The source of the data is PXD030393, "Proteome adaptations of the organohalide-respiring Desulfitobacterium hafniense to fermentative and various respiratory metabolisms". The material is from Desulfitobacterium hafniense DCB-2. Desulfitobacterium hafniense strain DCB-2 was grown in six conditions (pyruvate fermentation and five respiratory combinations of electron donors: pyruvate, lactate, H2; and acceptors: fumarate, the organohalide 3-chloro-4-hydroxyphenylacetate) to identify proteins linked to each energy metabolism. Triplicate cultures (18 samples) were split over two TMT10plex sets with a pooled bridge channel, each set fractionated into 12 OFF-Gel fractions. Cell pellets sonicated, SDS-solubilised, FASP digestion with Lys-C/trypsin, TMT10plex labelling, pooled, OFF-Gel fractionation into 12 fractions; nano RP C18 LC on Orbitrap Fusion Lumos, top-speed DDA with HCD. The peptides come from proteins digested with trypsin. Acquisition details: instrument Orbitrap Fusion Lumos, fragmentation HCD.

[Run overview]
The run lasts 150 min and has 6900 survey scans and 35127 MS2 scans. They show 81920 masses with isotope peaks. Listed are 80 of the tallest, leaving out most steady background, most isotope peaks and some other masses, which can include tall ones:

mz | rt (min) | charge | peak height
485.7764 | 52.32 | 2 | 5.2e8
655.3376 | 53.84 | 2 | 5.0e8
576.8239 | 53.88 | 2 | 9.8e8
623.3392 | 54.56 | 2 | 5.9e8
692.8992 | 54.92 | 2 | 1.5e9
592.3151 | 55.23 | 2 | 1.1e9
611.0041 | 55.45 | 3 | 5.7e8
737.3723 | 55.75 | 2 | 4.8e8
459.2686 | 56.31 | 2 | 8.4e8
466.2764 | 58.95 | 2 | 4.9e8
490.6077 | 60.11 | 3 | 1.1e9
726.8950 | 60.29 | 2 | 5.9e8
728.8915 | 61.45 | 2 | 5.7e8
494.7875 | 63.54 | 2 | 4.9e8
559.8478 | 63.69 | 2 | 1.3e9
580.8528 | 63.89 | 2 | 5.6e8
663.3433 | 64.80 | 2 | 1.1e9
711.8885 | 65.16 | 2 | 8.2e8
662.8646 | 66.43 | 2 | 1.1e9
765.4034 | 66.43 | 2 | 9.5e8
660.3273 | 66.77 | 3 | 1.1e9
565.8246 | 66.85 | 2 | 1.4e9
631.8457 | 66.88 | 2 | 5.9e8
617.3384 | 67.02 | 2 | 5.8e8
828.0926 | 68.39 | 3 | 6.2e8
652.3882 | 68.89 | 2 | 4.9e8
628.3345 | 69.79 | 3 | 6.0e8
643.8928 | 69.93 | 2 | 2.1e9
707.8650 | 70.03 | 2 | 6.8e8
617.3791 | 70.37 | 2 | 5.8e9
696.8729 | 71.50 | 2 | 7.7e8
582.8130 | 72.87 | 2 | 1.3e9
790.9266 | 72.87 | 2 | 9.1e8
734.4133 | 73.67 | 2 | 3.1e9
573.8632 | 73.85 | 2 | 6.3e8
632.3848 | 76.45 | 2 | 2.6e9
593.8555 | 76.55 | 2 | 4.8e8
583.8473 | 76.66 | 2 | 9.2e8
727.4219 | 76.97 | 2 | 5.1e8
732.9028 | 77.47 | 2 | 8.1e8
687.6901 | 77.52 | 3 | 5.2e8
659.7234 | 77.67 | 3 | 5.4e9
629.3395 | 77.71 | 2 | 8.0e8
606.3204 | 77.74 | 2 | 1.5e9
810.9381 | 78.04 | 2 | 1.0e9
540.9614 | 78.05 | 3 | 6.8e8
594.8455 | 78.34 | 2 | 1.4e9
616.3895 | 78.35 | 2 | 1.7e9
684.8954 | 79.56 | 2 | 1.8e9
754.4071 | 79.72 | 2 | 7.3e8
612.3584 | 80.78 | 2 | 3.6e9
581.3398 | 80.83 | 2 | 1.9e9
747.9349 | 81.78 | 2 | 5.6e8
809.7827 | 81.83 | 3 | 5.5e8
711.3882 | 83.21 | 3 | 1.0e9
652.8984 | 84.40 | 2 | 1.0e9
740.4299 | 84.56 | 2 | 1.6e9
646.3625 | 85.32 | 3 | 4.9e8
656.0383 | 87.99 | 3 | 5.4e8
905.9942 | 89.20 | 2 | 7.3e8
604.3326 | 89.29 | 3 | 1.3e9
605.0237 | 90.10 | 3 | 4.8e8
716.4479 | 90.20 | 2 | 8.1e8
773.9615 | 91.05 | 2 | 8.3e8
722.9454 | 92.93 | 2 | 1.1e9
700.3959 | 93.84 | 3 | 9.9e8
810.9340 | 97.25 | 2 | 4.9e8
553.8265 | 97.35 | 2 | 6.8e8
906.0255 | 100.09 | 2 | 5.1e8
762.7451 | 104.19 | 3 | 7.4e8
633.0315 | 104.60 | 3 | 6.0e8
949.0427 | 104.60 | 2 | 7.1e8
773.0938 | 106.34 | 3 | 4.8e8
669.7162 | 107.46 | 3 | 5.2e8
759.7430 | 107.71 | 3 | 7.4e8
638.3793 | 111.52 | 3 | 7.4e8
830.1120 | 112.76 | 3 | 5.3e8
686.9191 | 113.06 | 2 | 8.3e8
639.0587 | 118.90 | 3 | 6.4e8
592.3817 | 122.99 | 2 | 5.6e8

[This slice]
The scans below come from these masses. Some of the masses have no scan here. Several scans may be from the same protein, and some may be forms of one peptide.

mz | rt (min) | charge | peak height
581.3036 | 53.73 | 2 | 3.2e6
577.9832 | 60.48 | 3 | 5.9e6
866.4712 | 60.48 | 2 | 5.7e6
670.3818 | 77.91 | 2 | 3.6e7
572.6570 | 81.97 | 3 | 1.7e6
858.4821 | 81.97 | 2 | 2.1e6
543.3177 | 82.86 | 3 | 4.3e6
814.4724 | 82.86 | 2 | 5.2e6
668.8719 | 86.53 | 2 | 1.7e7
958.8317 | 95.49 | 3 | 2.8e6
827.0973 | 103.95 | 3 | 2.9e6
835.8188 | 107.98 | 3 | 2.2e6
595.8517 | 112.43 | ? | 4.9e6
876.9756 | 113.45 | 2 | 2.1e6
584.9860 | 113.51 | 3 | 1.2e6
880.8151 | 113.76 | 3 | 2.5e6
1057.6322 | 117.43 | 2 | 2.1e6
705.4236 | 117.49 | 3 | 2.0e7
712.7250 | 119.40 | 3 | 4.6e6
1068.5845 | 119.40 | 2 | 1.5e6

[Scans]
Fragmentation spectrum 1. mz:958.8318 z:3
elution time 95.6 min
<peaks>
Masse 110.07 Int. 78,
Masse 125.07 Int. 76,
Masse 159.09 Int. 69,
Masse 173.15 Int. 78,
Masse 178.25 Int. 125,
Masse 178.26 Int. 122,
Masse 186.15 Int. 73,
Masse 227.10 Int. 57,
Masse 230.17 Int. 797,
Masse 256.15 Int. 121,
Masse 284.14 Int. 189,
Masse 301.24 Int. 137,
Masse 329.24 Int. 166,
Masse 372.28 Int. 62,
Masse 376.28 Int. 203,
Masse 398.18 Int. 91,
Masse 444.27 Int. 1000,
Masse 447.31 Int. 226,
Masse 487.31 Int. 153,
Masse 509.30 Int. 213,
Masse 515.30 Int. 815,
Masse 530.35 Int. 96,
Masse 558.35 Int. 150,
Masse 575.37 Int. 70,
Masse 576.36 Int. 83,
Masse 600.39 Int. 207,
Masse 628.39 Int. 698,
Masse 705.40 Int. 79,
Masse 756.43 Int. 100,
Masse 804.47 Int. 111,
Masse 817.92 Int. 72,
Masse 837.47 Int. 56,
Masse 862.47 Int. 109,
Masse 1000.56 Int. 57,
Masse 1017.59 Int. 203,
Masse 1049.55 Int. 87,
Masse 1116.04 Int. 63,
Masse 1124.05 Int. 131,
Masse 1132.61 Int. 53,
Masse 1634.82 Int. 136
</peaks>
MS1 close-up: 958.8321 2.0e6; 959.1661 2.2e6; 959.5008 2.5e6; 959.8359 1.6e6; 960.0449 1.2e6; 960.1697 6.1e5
What it could be:
1. [TMT6plex]-VDALPWNNTPEFEDGRVEEAK[TMT6plex] | 99%
Source protein: Extracellular solute-binding protein family 5 (Dhaf_1271, B8G1B3)
Matched peaks: 376.28 -> y1+, 447.31 -> y2+, 576.36 -> y3+, 705.40 -> y4+, 804.47 -> y5+, 1017.59 -> y7+, 509.30 -> y7++, 1132.61 -> y8+, 1634.82 -> y12+, 817.92 -> y12++, 1124.05 -> y17++, 329.24 -> b1+, 444.27 -> b2+, 515.30 -> b3+, 628.39 -> b4+, 558.35 -> y3-H2O+, 1000.56 -> y7-NH3+, 301.24 -> a1+, 487.31 -> a3+, 600.39 -> a4+, 227.10 -> int PE, 256.15 -> int PW-CO, 284.14 -> int PW, 398.18 -> int PWN, 159.09 -> imm(W), 230.17 -> intact tag

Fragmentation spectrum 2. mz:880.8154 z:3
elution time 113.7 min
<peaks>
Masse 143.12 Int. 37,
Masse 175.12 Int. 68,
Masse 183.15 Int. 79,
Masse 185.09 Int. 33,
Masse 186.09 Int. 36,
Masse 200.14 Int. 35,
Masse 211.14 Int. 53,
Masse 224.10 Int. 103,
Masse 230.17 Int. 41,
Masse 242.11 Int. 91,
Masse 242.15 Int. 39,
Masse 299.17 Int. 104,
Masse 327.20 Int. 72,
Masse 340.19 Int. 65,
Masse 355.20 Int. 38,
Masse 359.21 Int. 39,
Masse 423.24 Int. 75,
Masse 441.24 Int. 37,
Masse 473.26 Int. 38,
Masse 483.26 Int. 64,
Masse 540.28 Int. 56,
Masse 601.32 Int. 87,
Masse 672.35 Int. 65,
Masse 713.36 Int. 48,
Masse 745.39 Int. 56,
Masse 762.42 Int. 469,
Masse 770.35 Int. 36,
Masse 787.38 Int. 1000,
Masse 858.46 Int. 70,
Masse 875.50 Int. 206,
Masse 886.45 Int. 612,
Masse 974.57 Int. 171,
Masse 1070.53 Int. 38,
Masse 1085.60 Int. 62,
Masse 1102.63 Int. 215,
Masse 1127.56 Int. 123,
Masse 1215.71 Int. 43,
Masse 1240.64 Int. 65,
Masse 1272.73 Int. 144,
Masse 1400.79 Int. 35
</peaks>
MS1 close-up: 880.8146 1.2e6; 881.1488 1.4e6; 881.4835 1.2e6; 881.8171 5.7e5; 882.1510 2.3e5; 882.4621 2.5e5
What it could be:
1. [TMT6plex]-ENQADVPSGLQGIQVIPIETFR | 99%
Source protein: endopeptidase La (Dhaf_4930, B8G0I8)
Matched peaks: 175.12 -> y1+, 423.24 -> y3+, 762.42 -> y6+, 875.50 -> y7+, 974.57 -> y8+, 1102.63 -> y9+, 1215.71 -> y10+, 1272.73 -> y11+, 1400.79 -> y12+, 359.21 -> b1+, 473.26 -> b2+, 601.32 -> b3+, 672.35 -> b4+, 787.38 -> b5+, 886.45 -> b6+, 1070.53 -> b8+, 1127.56 -> b9+, 1240.64 -> b10+, 745.39 -> y6-NH3+, 1085.60 -> y9-NH3+, 770.35 -> b5-NH3+, 858.46 -> a6+, 183.15 -> int IP-CO, 185.09 -> int PS, 186.09 -> int QG, 211.14 -> int IP, 224.10 -> int PSG-H2O, 242.11 -> int PSG, 242.15 -> int LQ, 299.17 -> int GLQ, 340.19 -> int PIE, 355.20 -> int PSGL, 441.24 -> int PIET, 483.26 -> int PSGLQ, 540.28 -> int PSGLQG, 230.17 -> intact tag

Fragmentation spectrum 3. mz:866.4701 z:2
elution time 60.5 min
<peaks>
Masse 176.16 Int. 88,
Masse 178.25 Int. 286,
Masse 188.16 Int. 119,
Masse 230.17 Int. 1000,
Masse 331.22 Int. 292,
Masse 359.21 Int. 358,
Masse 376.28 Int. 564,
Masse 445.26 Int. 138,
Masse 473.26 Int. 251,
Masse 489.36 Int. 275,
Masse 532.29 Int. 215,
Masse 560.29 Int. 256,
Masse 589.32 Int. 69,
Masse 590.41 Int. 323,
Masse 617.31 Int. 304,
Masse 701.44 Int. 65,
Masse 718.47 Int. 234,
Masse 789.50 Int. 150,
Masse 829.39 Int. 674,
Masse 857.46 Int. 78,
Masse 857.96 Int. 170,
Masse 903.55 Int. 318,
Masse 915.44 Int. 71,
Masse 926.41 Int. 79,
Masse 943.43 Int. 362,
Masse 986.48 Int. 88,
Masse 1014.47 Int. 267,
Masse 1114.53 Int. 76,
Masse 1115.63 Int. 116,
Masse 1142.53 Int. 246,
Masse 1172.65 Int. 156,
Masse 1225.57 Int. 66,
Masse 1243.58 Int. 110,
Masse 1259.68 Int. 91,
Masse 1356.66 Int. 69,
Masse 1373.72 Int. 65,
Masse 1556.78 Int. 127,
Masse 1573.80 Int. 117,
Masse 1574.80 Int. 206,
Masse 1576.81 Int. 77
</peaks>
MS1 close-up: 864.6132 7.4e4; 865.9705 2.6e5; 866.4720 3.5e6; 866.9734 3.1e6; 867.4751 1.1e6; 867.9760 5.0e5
What it could be:
1. [TMT6plex]-ENSGPDNAQTLK[TMT6plex] | 99%
Source protein: endopeptidase La (Dhaf_4930, B8G0I8)
Matched peaks: 376.28 -> y1+, 489.36 -> y2+, 590.41 -> y3+, 718.47 -> y4+, 789.50 -> y5+, 903.55 -> y6+, 1115.63 -> y8+, 1172.65 -> y9+, 1259.68 -> y10+, 1373.72 -> y11+, 359.21 -> b1+, 473.26 -> b2+, 560.29 -> b3+, 617.31 -> b4+, 829.39 -> b6+, 943.43 -> b7+, 1014.47 -> b8+, 1142.53 -> b9+, 1243.58 -> b10+, 1356.66 -> b11+, 701.44 -> y4-NH3+, 926.41 -> b7-NH3+, 1225.57 -> b10-H2O+, 331.22 -> a1+, 445.26 -> a2+, 532.29 -> a3+, 589.32 -> a4+, 915.44 -> a7+, 986.48 -> a8+, 1114.53 -> a9+, 857.46 -> precursor-H2O++, 857.96 -> precursor-NH3++, 230.17 -> intact tag

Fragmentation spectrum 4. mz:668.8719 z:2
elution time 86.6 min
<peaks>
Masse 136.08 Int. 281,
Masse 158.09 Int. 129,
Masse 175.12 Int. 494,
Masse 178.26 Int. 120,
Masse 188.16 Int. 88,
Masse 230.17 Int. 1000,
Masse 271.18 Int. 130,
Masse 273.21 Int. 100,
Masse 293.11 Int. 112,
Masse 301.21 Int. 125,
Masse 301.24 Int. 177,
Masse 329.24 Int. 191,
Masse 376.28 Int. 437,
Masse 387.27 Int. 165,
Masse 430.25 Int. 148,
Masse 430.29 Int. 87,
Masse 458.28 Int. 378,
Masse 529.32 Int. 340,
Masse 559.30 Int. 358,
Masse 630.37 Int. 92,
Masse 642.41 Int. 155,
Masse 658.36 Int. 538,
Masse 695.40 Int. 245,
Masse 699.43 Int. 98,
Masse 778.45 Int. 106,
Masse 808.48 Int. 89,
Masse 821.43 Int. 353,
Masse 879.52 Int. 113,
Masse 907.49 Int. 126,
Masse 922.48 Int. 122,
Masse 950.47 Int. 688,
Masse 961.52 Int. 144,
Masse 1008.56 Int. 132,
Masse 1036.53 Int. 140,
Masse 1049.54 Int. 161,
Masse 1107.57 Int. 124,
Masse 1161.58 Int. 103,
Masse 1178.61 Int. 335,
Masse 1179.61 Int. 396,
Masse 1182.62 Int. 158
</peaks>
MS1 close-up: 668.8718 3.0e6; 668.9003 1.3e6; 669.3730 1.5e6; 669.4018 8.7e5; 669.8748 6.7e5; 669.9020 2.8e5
What it could be:
1. [TMT6plex]-AEEVYEVLR | 99%
Source protein: endopeptidase La (Dhaf_4930, B8G0I8)
Matched peaks: 175.12 -> y1+, 387.27 -> y3+, 778.45 -> y6+, 907.49 -> y7+, 1036.53 -> y8+, 301.21 -> b1+, 430.25 -> b2+, 559.30 -> b3+, 658.36 -> b4+, 821.43 -> b5+, 950.47 -> b6+, 1049.54 -> b7+, 158.09 -> y1-NH3+, 271.18 -> y2-NH3+, 273.21 -> a1+, 630.37 -> a4+, 922.48 -> a6+, 293.11 -> int YE, 136.08 -> imm(Y), 230.17 -> intact tag

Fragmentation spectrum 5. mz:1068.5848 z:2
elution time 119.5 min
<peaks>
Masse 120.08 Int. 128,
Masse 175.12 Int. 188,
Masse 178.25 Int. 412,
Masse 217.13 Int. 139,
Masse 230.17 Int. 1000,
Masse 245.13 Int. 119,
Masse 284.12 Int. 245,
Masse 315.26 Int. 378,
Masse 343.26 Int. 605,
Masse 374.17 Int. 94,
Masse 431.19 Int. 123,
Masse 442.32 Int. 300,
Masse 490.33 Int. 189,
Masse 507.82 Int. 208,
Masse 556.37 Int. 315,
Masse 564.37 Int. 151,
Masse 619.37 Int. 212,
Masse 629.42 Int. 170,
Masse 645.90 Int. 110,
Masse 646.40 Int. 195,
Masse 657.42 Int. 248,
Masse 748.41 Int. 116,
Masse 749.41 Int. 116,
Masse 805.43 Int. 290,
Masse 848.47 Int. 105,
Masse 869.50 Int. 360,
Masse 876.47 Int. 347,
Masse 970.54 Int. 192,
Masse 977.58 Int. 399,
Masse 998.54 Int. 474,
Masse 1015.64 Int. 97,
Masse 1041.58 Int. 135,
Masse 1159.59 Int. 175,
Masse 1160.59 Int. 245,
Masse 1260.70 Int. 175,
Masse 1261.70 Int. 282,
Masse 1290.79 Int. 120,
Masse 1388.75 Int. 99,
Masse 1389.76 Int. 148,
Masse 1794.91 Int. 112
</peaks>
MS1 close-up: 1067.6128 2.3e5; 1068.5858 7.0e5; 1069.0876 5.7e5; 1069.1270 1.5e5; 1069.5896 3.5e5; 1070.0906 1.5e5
What it could be:
1. [TMT6plex]-LFEEGAPADFVLIGATTR | 90%
Source protein: endopeptidase La (Dhaf_4930, B8G0I8)
Matched peaks: 175.12 -> y1+, 977.58 -> y9+, 1260.70 -> y12+, 1388.75 -> y14+, 343.26 -> b1+, 490.33 -> b2+, 619.37 -> b3+, 748.41 -> b4+, 805.43 -> b5+, 876.47 -> b6+, 1159.59 -> b9+, 315.26 -> a1+, 848.47 -> a6+, 284.12 -> int PAD, 431.19 -> int PADF, 120.08 -> imm(F), 230.17 -> intact tag, 1160.59 -> b9+ iso1, 1389.76 -> y14+ iso1

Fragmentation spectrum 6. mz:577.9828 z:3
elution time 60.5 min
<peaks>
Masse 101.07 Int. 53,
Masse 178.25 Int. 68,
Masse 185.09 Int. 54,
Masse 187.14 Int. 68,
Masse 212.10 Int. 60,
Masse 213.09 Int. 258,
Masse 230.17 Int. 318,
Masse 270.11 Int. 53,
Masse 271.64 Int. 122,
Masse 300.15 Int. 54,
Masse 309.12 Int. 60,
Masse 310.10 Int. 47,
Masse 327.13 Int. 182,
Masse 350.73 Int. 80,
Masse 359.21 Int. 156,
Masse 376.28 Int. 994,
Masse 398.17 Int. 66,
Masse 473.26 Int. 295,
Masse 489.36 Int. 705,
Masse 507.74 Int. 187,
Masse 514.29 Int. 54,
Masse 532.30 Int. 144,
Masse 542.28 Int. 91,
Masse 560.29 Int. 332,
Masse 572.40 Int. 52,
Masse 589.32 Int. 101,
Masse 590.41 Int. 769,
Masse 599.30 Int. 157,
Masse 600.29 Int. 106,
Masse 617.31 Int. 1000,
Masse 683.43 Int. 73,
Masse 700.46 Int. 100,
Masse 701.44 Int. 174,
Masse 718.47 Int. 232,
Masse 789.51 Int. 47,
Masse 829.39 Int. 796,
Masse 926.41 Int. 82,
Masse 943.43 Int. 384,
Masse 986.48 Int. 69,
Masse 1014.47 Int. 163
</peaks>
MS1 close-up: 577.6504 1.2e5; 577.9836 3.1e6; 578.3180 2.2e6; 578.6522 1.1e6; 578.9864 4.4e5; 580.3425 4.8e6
Same neutral mass as scan 3, in a different charge state and at about the same time. The peaks in common include scan 3's b6+, b7+, b8+, y1+, y2+, y3+, y4+ and y5+.
What it could be:
1. [TMT6plex]-ENSGPDNAQTLK[TMT6plex] | 99%
Source protein: endopeptidase La (Dhaf_4930, B8G0I8)
Matched peaks: 376.28 -> y1+, 489.36 -> y2+, 590.41 -> y3+, 718.47 -> y4+, 789.51 -> y5+, 359.21 -> b1+, 473.26 -> b2+, 560.29 -> b3+, 617.31 -> b4+, 829.39 -> b6+, 943.43 -> b7+, 1014.47 -> b8+, 572.40 -> y3-H2O+, 700.46 -> y4-H2O+, 701.44 -> y4-NH3+, 350.73 -> y4-H2O++, 542.28 -> b3-H2O+, 599.30 -> b4-H2O+, 600.29 -> b4-NH3+, 926.41 -> b7-NH3+, 532.30 -> a3+, 589.32 -> a4+, 986.48 -> a8+, 185.09 -> int PD-CO, 213.09 -> int PD, 270.11 -> int GPD, 327.13 -> int PDN, 398.17 -> int PDNA, 101.07 -> imm(Q), 230.17 -> intact tag

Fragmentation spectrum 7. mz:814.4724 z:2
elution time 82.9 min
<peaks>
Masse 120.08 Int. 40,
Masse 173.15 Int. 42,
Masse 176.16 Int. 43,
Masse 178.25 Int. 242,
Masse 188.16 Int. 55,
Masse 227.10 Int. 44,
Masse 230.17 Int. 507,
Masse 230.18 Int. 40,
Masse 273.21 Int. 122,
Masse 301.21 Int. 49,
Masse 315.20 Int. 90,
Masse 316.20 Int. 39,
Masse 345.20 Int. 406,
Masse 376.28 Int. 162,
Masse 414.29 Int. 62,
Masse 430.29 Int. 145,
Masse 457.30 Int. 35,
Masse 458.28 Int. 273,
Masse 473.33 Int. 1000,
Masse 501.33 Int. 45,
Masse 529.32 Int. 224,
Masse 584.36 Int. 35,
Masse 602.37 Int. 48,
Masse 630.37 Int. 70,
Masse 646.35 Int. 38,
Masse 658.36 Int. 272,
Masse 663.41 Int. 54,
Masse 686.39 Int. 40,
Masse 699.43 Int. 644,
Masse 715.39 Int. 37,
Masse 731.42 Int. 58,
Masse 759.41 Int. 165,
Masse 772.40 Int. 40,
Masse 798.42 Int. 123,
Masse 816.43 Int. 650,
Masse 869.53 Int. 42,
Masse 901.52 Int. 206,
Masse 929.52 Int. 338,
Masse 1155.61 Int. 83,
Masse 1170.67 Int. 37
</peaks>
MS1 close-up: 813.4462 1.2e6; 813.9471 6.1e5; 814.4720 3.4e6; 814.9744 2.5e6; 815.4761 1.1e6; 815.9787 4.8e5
What it could be:
1. [TMT6plex]-DLAETGIPEPK[TMT6plex] | 99%
Source protein: endopeptidase La (Dhaf_4930, B8G0I8)
Matched peaks: 376.28 -> y1+, 473.33 -> y2+, 602.37 -> y3+, 699.43 -> y4+, 869.53 -> y6+, 1170.67 -> y9+, 345.20 -> b1+, 458.28 -> b2+, 529.32 -> b3+, 658.36 -> b4+, 759.41 -> b5+, 816.43 -> b6+, 929.52 -> b7+, 1155.61 -> b9+, 584.36 -> y3-H2O+, 798.42 -> b6-H2O+, 430.29 -> a2+, 501.33 -> a3+, 630.37 -> a4+, 731.42 -> a5+, 901.52 -> a7+, 227.10 -> int PE, 230.17 -> intact tag

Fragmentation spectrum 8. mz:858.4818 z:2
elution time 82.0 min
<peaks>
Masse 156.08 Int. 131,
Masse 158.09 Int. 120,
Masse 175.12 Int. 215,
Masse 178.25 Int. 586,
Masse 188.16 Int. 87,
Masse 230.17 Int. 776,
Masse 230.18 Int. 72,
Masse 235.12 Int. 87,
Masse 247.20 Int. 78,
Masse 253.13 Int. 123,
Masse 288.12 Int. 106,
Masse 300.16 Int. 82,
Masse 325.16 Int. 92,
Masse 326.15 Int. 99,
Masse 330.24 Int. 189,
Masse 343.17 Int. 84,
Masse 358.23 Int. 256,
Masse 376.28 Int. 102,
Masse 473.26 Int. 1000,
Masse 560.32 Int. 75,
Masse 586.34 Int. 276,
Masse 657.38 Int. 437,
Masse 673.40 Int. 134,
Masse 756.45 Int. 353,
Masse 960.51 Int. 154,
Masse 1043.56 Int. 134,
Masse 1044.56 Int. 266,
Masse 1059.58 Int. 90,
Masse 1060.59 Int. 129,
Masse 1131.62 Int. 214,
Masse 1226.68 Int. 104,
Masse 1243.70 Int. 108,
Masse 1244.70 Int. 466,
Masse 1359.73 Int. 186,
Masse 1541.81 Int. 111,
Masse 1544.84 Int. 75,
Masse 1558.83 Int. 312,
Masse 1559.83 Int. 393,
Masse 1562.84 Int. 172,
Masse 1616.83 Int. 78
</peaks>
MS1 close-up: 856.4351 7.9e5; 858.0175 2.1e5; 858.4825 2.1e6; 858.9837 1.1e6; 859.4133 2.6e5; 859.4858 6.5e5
What it could be:
1. [TMT6plex]-QDIAVTGEISIQGR | 99%
Source protein: endopeptidase La (Dhaf_4930, B8G0I8)
Matched peaks: 175.12 -> y1+, 560.32 -> y5+, 673.40 -> y6+, 960.51 -> y9+, 1059.58 -> y10+, 358.23 -> b1+, 473.26 -> b2+, 586.34 -> b3+, 657.38 -> b4+, 756.45 -> b5+, 1043.56 -> b8+, 158.09 -> y1-NH3+, 343.17 -> y3-NH3+, 1226.68 -> y12-NH3+, 330.24 -> a1+, 288.12 -> int TGE, 300.16 -> int DIA, 230.17 -> intact tag

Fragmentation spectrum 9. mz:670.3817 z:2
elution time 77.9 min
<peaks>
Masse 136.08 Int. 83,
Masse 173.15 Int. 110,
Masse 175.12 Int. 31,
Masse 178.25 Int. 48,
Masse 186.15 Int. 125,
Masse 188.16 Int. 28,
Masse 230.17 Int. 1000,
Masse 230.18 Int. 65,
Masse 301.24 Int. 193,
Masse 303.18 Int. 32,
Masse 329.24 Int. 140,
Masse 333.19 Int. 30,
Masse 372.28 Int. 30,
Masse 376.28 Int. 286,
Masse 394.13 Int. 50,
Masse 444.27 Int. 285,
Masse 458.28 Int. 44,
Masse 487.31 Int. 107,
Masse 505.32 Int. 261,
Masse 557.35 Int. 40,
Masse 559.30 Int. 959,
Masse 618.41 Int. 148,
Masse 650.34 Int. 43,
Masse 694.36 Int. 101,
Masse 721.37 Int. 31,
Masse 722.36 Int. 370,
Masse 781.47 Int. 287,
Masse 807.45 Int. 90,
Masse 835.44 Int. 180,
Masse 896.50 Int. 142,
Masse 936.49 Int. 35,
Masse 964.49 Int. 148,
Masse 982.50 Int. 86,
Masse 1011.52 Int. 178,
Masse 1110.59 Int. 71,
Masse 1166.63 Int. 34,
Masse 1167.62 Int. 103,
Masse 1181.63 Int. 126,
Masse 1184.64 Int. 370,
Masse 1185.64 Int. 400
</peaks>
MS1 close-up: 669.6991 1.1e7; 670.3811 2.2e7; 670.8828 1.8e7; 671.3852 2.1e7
What it could be:
1. [TMT6plex]-VDDYIEK[TMT6plex] | 99%
Source protein: Extracellular solute-binding protein family 5 (Dhaf_1271, B8G1B3)
Matched peaks: 376.28 -> y1+, 505.32 -> y2+, 618.41 -> y3+, 781.47 -> y4+, 896.50 -> y5+, 1011.52 -> y6+, 329.24 -> b1+, 444.27 -> b2+, 559.30 -> b3+, 722.36 -> b4+, 835.44 -> b5+, 964.49 -> b6+, 487.31 -> y2-H2O+, 301.24 -> a1+, 694.36 -> a4+, 807.45 -> a5+, 936.49 -> a6+, 394.13 -> int DDY, 136.08 -> imm(Y), 230.17 -> intact tag

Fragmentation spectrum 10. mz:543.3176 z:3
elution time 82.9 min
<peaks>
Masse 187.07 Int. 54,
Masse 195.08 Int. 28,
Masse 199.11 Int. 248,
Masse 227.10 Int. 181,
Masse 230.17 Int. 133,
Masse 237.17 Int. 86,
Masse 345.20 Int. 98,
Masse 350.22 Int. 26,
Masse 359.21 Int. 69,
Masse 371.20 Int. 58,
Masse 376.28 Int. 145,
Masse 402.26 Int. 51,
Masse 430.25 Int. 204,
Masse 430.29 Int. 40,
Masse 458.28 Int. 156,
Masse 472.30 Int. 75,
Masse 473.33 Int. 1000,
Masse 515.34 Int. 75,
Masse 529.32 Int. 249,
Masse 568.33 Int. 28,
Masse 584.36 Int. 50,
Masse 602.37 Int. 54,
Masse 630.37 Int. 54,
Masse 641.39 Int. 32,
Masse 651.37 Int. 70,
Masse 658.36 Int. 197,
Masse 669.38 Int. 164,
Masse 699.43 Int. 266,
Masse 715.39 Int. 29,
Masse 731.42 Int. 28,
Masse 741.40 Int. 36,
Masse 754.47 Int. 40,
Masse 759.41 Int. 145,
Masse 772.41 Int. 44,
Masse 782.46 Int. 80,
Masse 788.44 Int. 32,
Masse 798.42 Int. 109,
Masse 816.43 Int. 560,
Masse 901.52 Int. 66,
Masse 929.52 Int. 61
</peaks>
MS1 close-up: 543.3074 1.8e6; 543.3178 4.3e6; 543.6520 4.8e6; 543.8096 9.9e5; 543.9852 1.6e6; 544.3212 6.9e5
Same neutral mass as scan 7, at another charge and at about the same time. Recurring here: that scan's b4+, b5+, b6+, b7+, y1+, y2+, y3+ and y4+.
What it could be:
1. [TMT6plex]-DLAETGIPEPK[TMT6plex] | 99%
Source protein: endopeptidase La (Dhaf_4930, B8G0I8)
Matched peaks: 376.28 -> y1+, 473.33 -> y2+, 237.17 -> y2++, 602.37 -> y3+, 699.43 -> y4+, 350.22 -> y4++, 345.20 -> b1+, 458.28 -> b2+, 529.32 -> b3+, 658.36 -> b4+, 759.41 -> b5+, 816.43 -> b6+, 929.52 -> b7+, 584.36 -> y3-H2O+, 741.40 -> b5-H2O+, 798.42 -> b6-H2O+, 430.29 -> a2+, 630.37 -> a4+, 731.42 -> a5+, 788.44 -> a6+, 901.52 -> a7+, 199.11 -> int PE-CO, 227.10 -> int PE, 230.17 -> intact tag

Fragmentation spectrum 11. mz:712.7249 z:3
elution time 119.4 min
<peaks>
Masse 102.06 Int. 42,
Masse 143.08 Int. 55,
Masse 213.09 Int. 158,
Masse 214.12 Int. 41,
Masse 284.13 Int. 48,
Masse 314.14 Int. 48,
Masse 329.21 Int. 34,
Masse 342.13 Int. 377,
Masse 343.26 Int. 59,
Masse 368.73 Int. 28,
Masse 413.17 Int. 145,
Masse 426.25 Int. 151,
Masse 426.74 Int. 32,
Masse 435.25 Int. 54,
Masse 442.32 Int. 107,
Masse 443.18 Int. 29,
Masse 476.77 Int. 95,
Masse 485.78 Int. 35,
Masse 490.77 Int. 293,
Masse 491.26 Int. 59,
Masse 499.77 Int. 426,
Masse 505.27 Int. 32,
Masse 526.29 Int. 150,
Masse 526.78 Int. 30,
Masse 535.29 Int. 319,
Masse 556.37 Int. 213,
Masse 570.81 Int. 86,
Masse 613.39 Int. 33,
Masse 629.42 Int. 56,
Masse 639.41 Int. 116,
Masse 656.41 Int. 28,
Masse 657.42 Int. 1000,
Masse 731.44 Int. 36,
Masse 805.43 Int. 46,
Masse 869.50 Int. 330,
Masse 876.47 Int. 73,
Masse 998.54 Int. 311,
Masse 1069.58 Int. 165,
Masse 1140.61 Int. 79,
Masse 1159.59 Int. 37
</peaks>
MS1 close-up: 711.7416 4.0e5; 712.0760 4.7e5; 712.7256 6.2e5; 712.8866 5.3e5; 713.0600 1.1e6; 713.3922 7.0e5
The same neutral mass as scan 5, at another charge and at about the same time. Recurring here: scan 5's b1+, b5+, b6+ and b9+.
What it could be:
1. [TMT6plex]-LFEEGAPADFVLIGATTR | 90%
Source protein: endopeptidase La (Dhaf_4930, B8G0I8)
Matched peaks: 505.27 -> y5+, 731.44 -> y7+, 343.26 -> b1+, 805.43 -> b5+, 876.47 -> b6+, 1159.59 -> b9+, 102.06 -> imm(E)

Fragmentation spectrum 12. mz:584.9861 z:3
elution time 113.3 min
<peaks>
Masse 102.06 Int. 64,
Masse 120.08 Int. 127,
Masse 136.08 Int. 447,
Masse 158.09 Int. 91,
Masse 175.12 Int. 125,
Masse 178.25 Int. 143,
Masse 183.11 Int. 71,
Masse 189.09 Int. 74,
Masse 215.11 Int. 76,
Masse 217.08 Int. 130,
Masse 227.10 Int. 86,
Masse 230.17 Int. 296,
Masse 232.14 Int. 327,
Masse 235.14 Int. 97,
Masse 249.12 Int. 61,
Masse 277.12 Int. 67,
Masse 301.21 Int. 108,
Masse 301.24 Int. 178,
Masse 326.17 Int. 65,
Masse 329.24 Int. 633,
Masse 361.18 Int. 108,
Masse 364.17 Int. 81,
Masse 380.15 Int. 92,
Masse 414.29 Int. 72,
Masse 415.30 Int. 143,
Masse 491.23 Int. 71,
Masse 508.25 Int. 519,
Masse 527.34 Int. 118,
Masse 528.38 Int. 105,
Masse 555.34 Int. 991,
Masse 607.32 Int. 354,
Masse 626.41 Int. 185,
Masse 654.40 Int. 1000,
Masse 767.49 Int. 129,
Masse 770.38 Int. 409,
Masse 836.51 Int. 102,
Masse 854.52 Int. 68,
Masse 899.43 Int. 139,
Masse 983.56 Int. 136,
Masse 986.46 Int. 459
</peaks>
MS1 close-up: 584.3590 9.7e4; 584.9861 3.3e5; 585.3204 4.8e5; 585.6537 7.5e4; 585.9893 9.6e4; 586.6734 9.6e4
What it could be:
1. [TMT6plex]-VPEVISEYVFEGR | 99%
Source protein: endopeptidase La (Dhaf_4930, B8G0I8)
Matched peaks: 175.12 -> y1+, 232.14 -> y2+, 361.18 -> y3+, 508.25 -> y4+, 607.32 -> y5+, 770.38 -> y6+, 899.43 -> y7+, 986.46 -> y8+, 329.24 -> b1+, 555.34 -> b3+, 654.40 -> b4+, 767.49 -> b5+, 854.52 -> b6+, 983.56 -> b7+, 158.09 -> y1-NH3+, 215.11 -> y2-NH3+, 491.23 -> y4-NH3+, 836.51 -> b6-H2O+, 301.24 -> a1+, 527.34 -> a3+, 626.41 -> a4+, 189.09 -> int SE-CO, 217.08 -> int SE, 227.10 -> int PE, 249.12 -> int FE-CO, 277.12 -> int FE, 326.17 -> int PEV, 380.15 -> int SEY, 102.06 -> imm(E), 120.08 -> imm(F), 136.08 -> imm(Y), 230.17 -> intact tag

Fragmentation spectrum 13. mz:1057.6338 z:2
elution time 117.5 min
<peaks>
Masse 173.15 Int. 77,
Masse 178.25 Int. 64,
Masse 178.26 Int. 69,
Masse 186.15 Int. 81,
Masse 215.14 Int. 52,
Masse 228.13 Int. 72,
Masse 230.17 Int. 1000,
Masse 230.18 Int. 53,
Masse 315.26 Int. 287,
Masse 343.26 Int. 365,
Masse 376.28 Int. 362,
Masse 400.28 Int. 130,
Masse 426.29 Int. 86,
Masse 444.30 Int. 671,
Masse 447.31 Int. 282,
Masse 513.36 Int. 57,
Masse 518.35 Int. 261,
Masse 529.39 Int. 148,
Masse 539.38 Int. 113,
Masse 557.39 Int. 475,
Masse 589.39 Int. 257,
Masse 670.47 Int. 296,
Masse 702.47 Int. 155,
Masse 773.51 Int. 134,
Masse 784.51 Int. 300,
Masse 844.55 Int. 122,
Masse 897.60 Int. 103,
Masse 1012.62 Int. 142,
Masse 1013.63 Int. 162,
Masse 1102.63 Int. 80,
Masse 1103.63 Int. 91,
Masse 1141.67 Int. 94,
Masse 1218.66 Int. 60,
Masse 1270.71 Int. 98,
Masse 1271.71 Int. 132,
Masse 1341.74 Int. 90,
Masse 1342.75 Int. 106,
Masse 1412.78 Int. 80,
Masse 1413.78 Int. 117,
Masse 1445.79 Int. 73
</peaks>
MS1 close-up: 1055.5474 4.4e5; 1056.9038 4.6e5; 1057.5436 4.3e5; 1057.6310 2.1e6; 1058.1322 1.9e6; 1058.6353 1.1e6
What it could be:
1. [TMT6plex]-ITILNLDEEAALAAAK[TMT6plex] | 99%
Source protein: Extracellular solute-binding protein family 5 (Dhaf_1271, B8G1B3)
Matched peaks: 376.28 -> y1+, 447.31 -> y2+, 518.35 -> y3+, 589.39 -> y4+, 702.47 -> y5+, 773.51 -> y6+, 844.55 -> y7+, 1102.63 -> y9+, 343.26 -> b1+, 444.30 -> b2+, 557.39 -> b3+, 670.47 -> b4+, 784.51 -> b5+, 897.60 -> b6+, 1012.62 -> b7+, 1141.67 -> b8+, 1270.71 -> b9+, 1341.74 -> b10+, 1412.78 -> b11+, 426.29 -> b2-H2O+, 539.38 -> b3-H2O+, 315.26 -> a1+, 529.39 -> a3+, 215.14 -> int TI, 228.13 -> int LN, 230.17 -> intact tag, 1013.63 -> b7+ iso1, 1103.63 -> y9+ iso1, 1271.71 -> b9+ iso1, 1342.75 -> b10+ iso1, 1413.78 -> b11+ iso1

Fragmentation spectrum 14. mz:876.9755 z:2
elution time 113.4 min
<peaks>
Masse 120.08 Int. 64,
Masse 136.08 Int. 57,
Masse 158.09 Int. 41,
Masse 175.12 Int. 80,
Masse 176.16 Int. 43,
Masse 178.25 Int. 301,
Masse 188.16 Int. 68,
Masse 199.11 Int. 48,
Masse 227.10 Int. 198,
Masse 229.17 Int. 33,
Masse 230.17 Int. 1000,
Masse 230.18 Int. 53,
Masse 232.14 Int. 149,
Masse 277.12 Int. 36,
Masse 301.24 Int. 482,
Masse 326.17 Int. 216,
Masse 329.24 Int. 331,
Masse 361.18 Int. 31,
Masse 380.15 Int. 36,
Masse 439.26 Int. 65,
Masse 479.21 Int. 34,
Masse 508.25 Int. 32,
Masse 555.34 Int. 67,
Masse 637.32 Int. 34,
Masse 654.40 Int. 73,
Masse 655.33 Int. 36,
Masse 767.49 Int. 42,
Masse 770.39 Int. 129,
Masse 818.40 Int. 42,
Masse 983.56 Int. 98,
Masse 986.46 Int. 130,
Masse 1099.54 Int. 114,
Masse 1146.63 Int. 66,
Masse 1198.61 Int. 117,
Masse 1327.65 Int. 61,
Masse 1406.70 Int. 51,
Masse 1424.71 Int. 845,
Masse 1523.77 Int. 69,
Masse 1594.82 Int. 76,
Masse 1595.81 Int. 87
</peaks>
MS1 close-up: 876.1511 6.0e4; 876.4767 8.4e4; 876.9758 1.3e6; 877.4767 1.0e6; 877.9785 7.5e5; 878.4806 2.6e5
The same neutral mass as scan 12, in a different charge state and at about the same time. Recurring here: scan 12's b5+, b7+, y1+, y2+, y3+, y4+, y6+ and y8+.
What it could be:
1. [TMT6plex]-VPEVISEYVFEGR | 99%
Source protein: endopeptidase La (Dhaf_4930, B8G0I8)
Matched peaks: 175.12 -> y1+, 232.14 -> y2+, 361.18 -> y3+, 508.25 -> y4+, 770.39 -> y6+, 986.46 -> y8+, 1099.54 -> y9+, 1198.61 -> y10+, 1327.65 -> y11+, 1424.71 -> y12+, 329.24 -> b1+, 555.34 -> b3+, 654.40 -> b4+, 767.49 -> b5+, 983.56 -> b7+, 1146.63 -> b8+, 158.09 -> y1-NH3+, 655.33 -> y11-H2O++, 1406.70 -> y12-H2O+, 301.24 -> a1+, 199.11 -> int PE-CO, 227.10 -> int PE, 277.12 -> int FE, 326.17 -> int PEV, 380.15 -> int SEY, 439.26 -> int PEVI, 479.21 -> int SEYV, 120.08 -> imm(F), 136.08 -> imm(Y), 230.17 -> intact tag

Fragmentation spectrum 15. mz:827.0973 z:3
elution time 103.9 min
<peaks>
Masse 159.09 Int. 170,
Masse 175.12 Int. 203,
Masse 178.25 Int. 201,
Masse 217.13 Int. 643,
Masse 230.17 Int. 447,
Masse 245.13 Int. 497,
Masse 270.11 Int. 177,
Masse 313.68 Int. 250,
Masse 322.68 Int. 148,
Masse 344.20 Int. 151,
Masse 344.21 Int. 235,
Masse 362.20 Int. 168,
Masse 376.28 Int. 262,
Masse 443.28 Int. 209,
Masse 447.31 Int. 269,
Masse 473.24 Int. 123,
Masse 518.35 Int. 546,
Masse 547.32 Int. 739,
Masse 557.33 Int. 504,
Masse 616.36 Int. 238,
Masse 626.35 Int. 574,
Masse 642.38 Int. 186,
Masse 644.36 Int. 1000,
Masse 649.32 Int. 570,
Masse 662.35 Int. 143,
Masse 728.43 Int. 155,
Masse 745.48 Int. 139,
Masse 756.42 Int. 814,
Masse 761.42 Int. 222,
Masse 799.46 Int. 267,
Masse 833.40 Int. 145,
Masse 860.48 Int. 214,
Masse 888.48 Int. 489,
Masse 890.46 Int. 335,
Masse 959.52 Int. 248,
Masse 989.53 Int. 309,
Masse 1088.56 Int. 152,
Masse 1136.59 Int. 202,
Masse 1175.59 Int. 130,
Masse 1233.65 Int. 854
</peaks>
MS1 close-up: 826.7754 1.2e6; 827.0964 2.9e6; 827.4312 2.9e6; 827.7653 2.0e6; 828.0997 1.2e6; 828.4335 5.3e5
What it could be:
1. [TMT6plex]-NVNSPFAESAPFVEVDGTTLR | 99%
Source protein: endopeptidase La (Dhaf_4930, B8G0I8)
Matched peaks: 175.12 -> y1+, 547.32 -> y5+, 662.35 -> y6+, 761.42 -> y7+, 890.46 -> y8+, 989.53 -> y9+, 1136.59 -> y10+, 1233.65 -> y11+, 344.21 -> b1+, 443.28 -> b2+, 557.33 -> b3+, 644.36 -> b4+, 888.48 -> b6+, 959.52 -> b7+, 1088.56 -> b8+, 1175.59 -> b9+, 626.35 -> b4-H2O+, 616.36 -> a4+, 860.48 -> a6+, 217.13 -> int PF-CO, 245.13 -> int PF, 344.20 -> int PFV, 473.24 -> int PFVE, 230.17 -> intact tag

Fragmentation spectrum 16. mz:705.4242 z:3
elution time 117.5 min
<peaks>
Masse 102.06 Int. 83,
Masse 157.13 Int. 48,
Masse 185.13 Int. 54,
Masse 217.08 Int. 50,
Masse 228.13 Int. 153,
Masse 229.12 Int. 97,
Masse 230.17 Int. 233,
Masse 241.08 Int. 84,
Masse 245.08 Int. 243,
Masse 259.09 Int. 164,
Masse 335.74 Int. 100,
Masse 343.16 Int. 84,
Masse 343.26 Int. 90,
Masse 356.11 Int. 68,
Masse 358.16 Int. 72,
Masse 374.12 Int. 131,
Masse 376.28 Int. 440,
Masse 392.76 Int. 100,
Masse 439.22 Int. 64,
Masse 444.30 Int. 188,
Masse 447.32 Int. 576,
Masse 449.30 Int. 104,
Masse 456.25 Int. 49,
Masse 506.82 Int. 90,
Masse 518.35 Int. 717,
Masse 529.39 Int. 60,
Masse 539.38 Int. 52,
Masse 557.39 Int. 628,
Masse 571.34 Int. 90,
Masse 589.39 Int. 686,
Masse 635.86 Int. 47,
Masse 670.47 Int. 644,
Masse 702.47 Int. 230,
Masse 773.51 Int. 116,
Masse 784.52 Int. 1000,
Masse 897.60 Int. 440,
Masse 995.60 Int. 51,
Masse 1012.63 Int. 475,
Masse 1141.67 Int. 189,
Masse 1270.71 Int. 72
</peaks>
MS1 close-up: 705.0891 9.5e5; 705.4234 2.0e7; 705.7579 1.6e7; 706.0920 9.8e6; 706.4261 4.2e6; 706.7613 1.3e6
Same neutral mass as scan 13, at another charge and at about the same time. The peaks in common include that scan's b8+, b9+, y1+, y2+, y3+, y4+, y5+ and y6+.
What it could be:
1. [TMT6plex]-ITILNLDEEAALAAAK[TMT6plex] | 99%
Source protein: Extracellular solute-binding protein family 5 (Dhaf_1271, B8G1B3)
Matched peaks: 376.28 -> y1+, 447.32 -> y2+, 518.35 -> y3+, 589.39 -> y4+, 702.47 -> y5+, 773.51 -> y6+, 343.26 -> b1+, 444.30 -> b2+, 557.39 -> b3+, 670.47 -> b4+, 784.52 -> b5+, 897.60 -> b6+, 1012.63 -> b7+, 1141.67 -> b8+, 1270.71 -> b9+, 539.38 -> b3-H2O+, 995.60 -> b7-NH3+, 529.39 -> a3+, 157.13 -> int AL-CO, 185.13 -> int AL, 217.08 -> int DE-CO, 228.13 -> int LN, 229.12 -> int LD, 241.08 -> int EE-H2O, 245.08 -> int DE, 259.09 -> int EE, 343.16 -> int NLD, 356.11 -> int DEE-H2O, 358.16 -> int LDE, 374.12 -> int DEE, 456.25 -> int LNLD, 102.06 -> imm(E), 230.17 -> intact tag

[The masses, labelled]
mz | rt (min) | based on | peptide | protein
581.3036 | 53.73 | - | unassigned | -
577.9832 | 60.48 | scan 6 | [TMT6plex]-ENSGPDNAQTLK[TMT6plex] | endopeptidase La (B8G0I8)
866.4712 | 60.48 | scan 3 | [TMT6plex]-ENSGPDNAQTLK[TMT6plex] | endopeptidase La (B8G0I8)
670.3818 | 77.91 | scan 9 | [TMT6plex]-VDDYIEK[TMT6plex] | Extracellular solute-binding protein family 5 (B8G1B3)
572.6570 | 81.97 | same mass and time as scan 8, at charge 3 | [TMT6plex]-QDIAVTGEISIQGR | endopeptidase La (B8G0I8)
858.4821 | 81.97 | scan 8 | [TMT6plex]-QDIAVTGEISIQGR | endopeptidase La (B8G0I8)
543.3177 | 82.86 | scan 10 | [TMT6plex]-DLAETGIPEPK[TMT6plex] | endopeptidase La (B8G0I8)
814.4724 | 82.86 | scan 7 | [TMT6plex]-DLAETGIPEPK[TMT6plex] | endopeptidase La (B8G0I8)
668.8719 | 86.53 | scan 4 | [TMT6plex]-AEEVYEVLR | endopeptidase La (B8G0I8)
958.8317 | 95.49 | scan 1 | [TMT6plex]-VDALPWNNTPEFEDGRVEEAK[TMT6plex] | Extracellular solute-binding protein family 5 (B8G1B3)
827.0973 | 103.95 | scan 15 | [TMT6plex]-NVNSPFAESAPFVEVDGTTLR | endopeptidase La (B8G0I8)
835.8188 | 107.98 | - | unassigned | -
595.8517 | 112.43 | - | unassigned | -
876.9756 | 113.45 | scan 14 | [TMT6plex]-VPEVISEYVFEGR | endopeptidase La (B8G0I8)
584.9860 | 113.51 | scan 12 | [TMT6plex]-VPEVISEYVFEGR | endopeptidase La (B8G0I8)
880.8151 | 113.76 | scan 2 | [TMT6plex]-ENQADVPSGLQGIQVIPIETFR | endopeptidase La (B8G0I8)
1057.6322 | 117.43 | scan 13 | [TMT6plex]-ITILNLDEEAALAAAK[TMT6plex] | Extracellular solute-binding protein family 5 (B8G1B3)
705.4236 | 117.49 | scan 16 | [TMT6plex]-ITILNLDEEAALAAAK[TMT6plex] | Extracellular solute-binding protein family 5 (B8G1B3)
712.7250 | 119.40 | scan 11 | [TMT6plex]-LFEEGAPADFVLIGATTR | endopeptidase La (B8G0I8)
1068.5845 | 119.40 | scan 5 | [TMT6plex]-LFEEGAPADFVLIGATTR | endopeptidase La (B8G0I8)

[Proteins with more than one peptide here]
- Scans 1, 9, 13 and 16: 3 peptides of Extracellular solute-binding protein family 5 (Dhaf_1271, B8G1B3). These scans cover residues 219-234, 323-343 and 453-459 of its 533 residues.
- Scans 2, 3, 4, 5, 6, 7, 8, 10, 11, 12, 14 and 15: 8 peptides of endopeptidase La (Dhaf_4930, B8G0I8). These scans cover residues 158-169, 244-264, 289-299, 357-374, 419-431, 457-465, 583-596 and 623-644 of its 652 residues.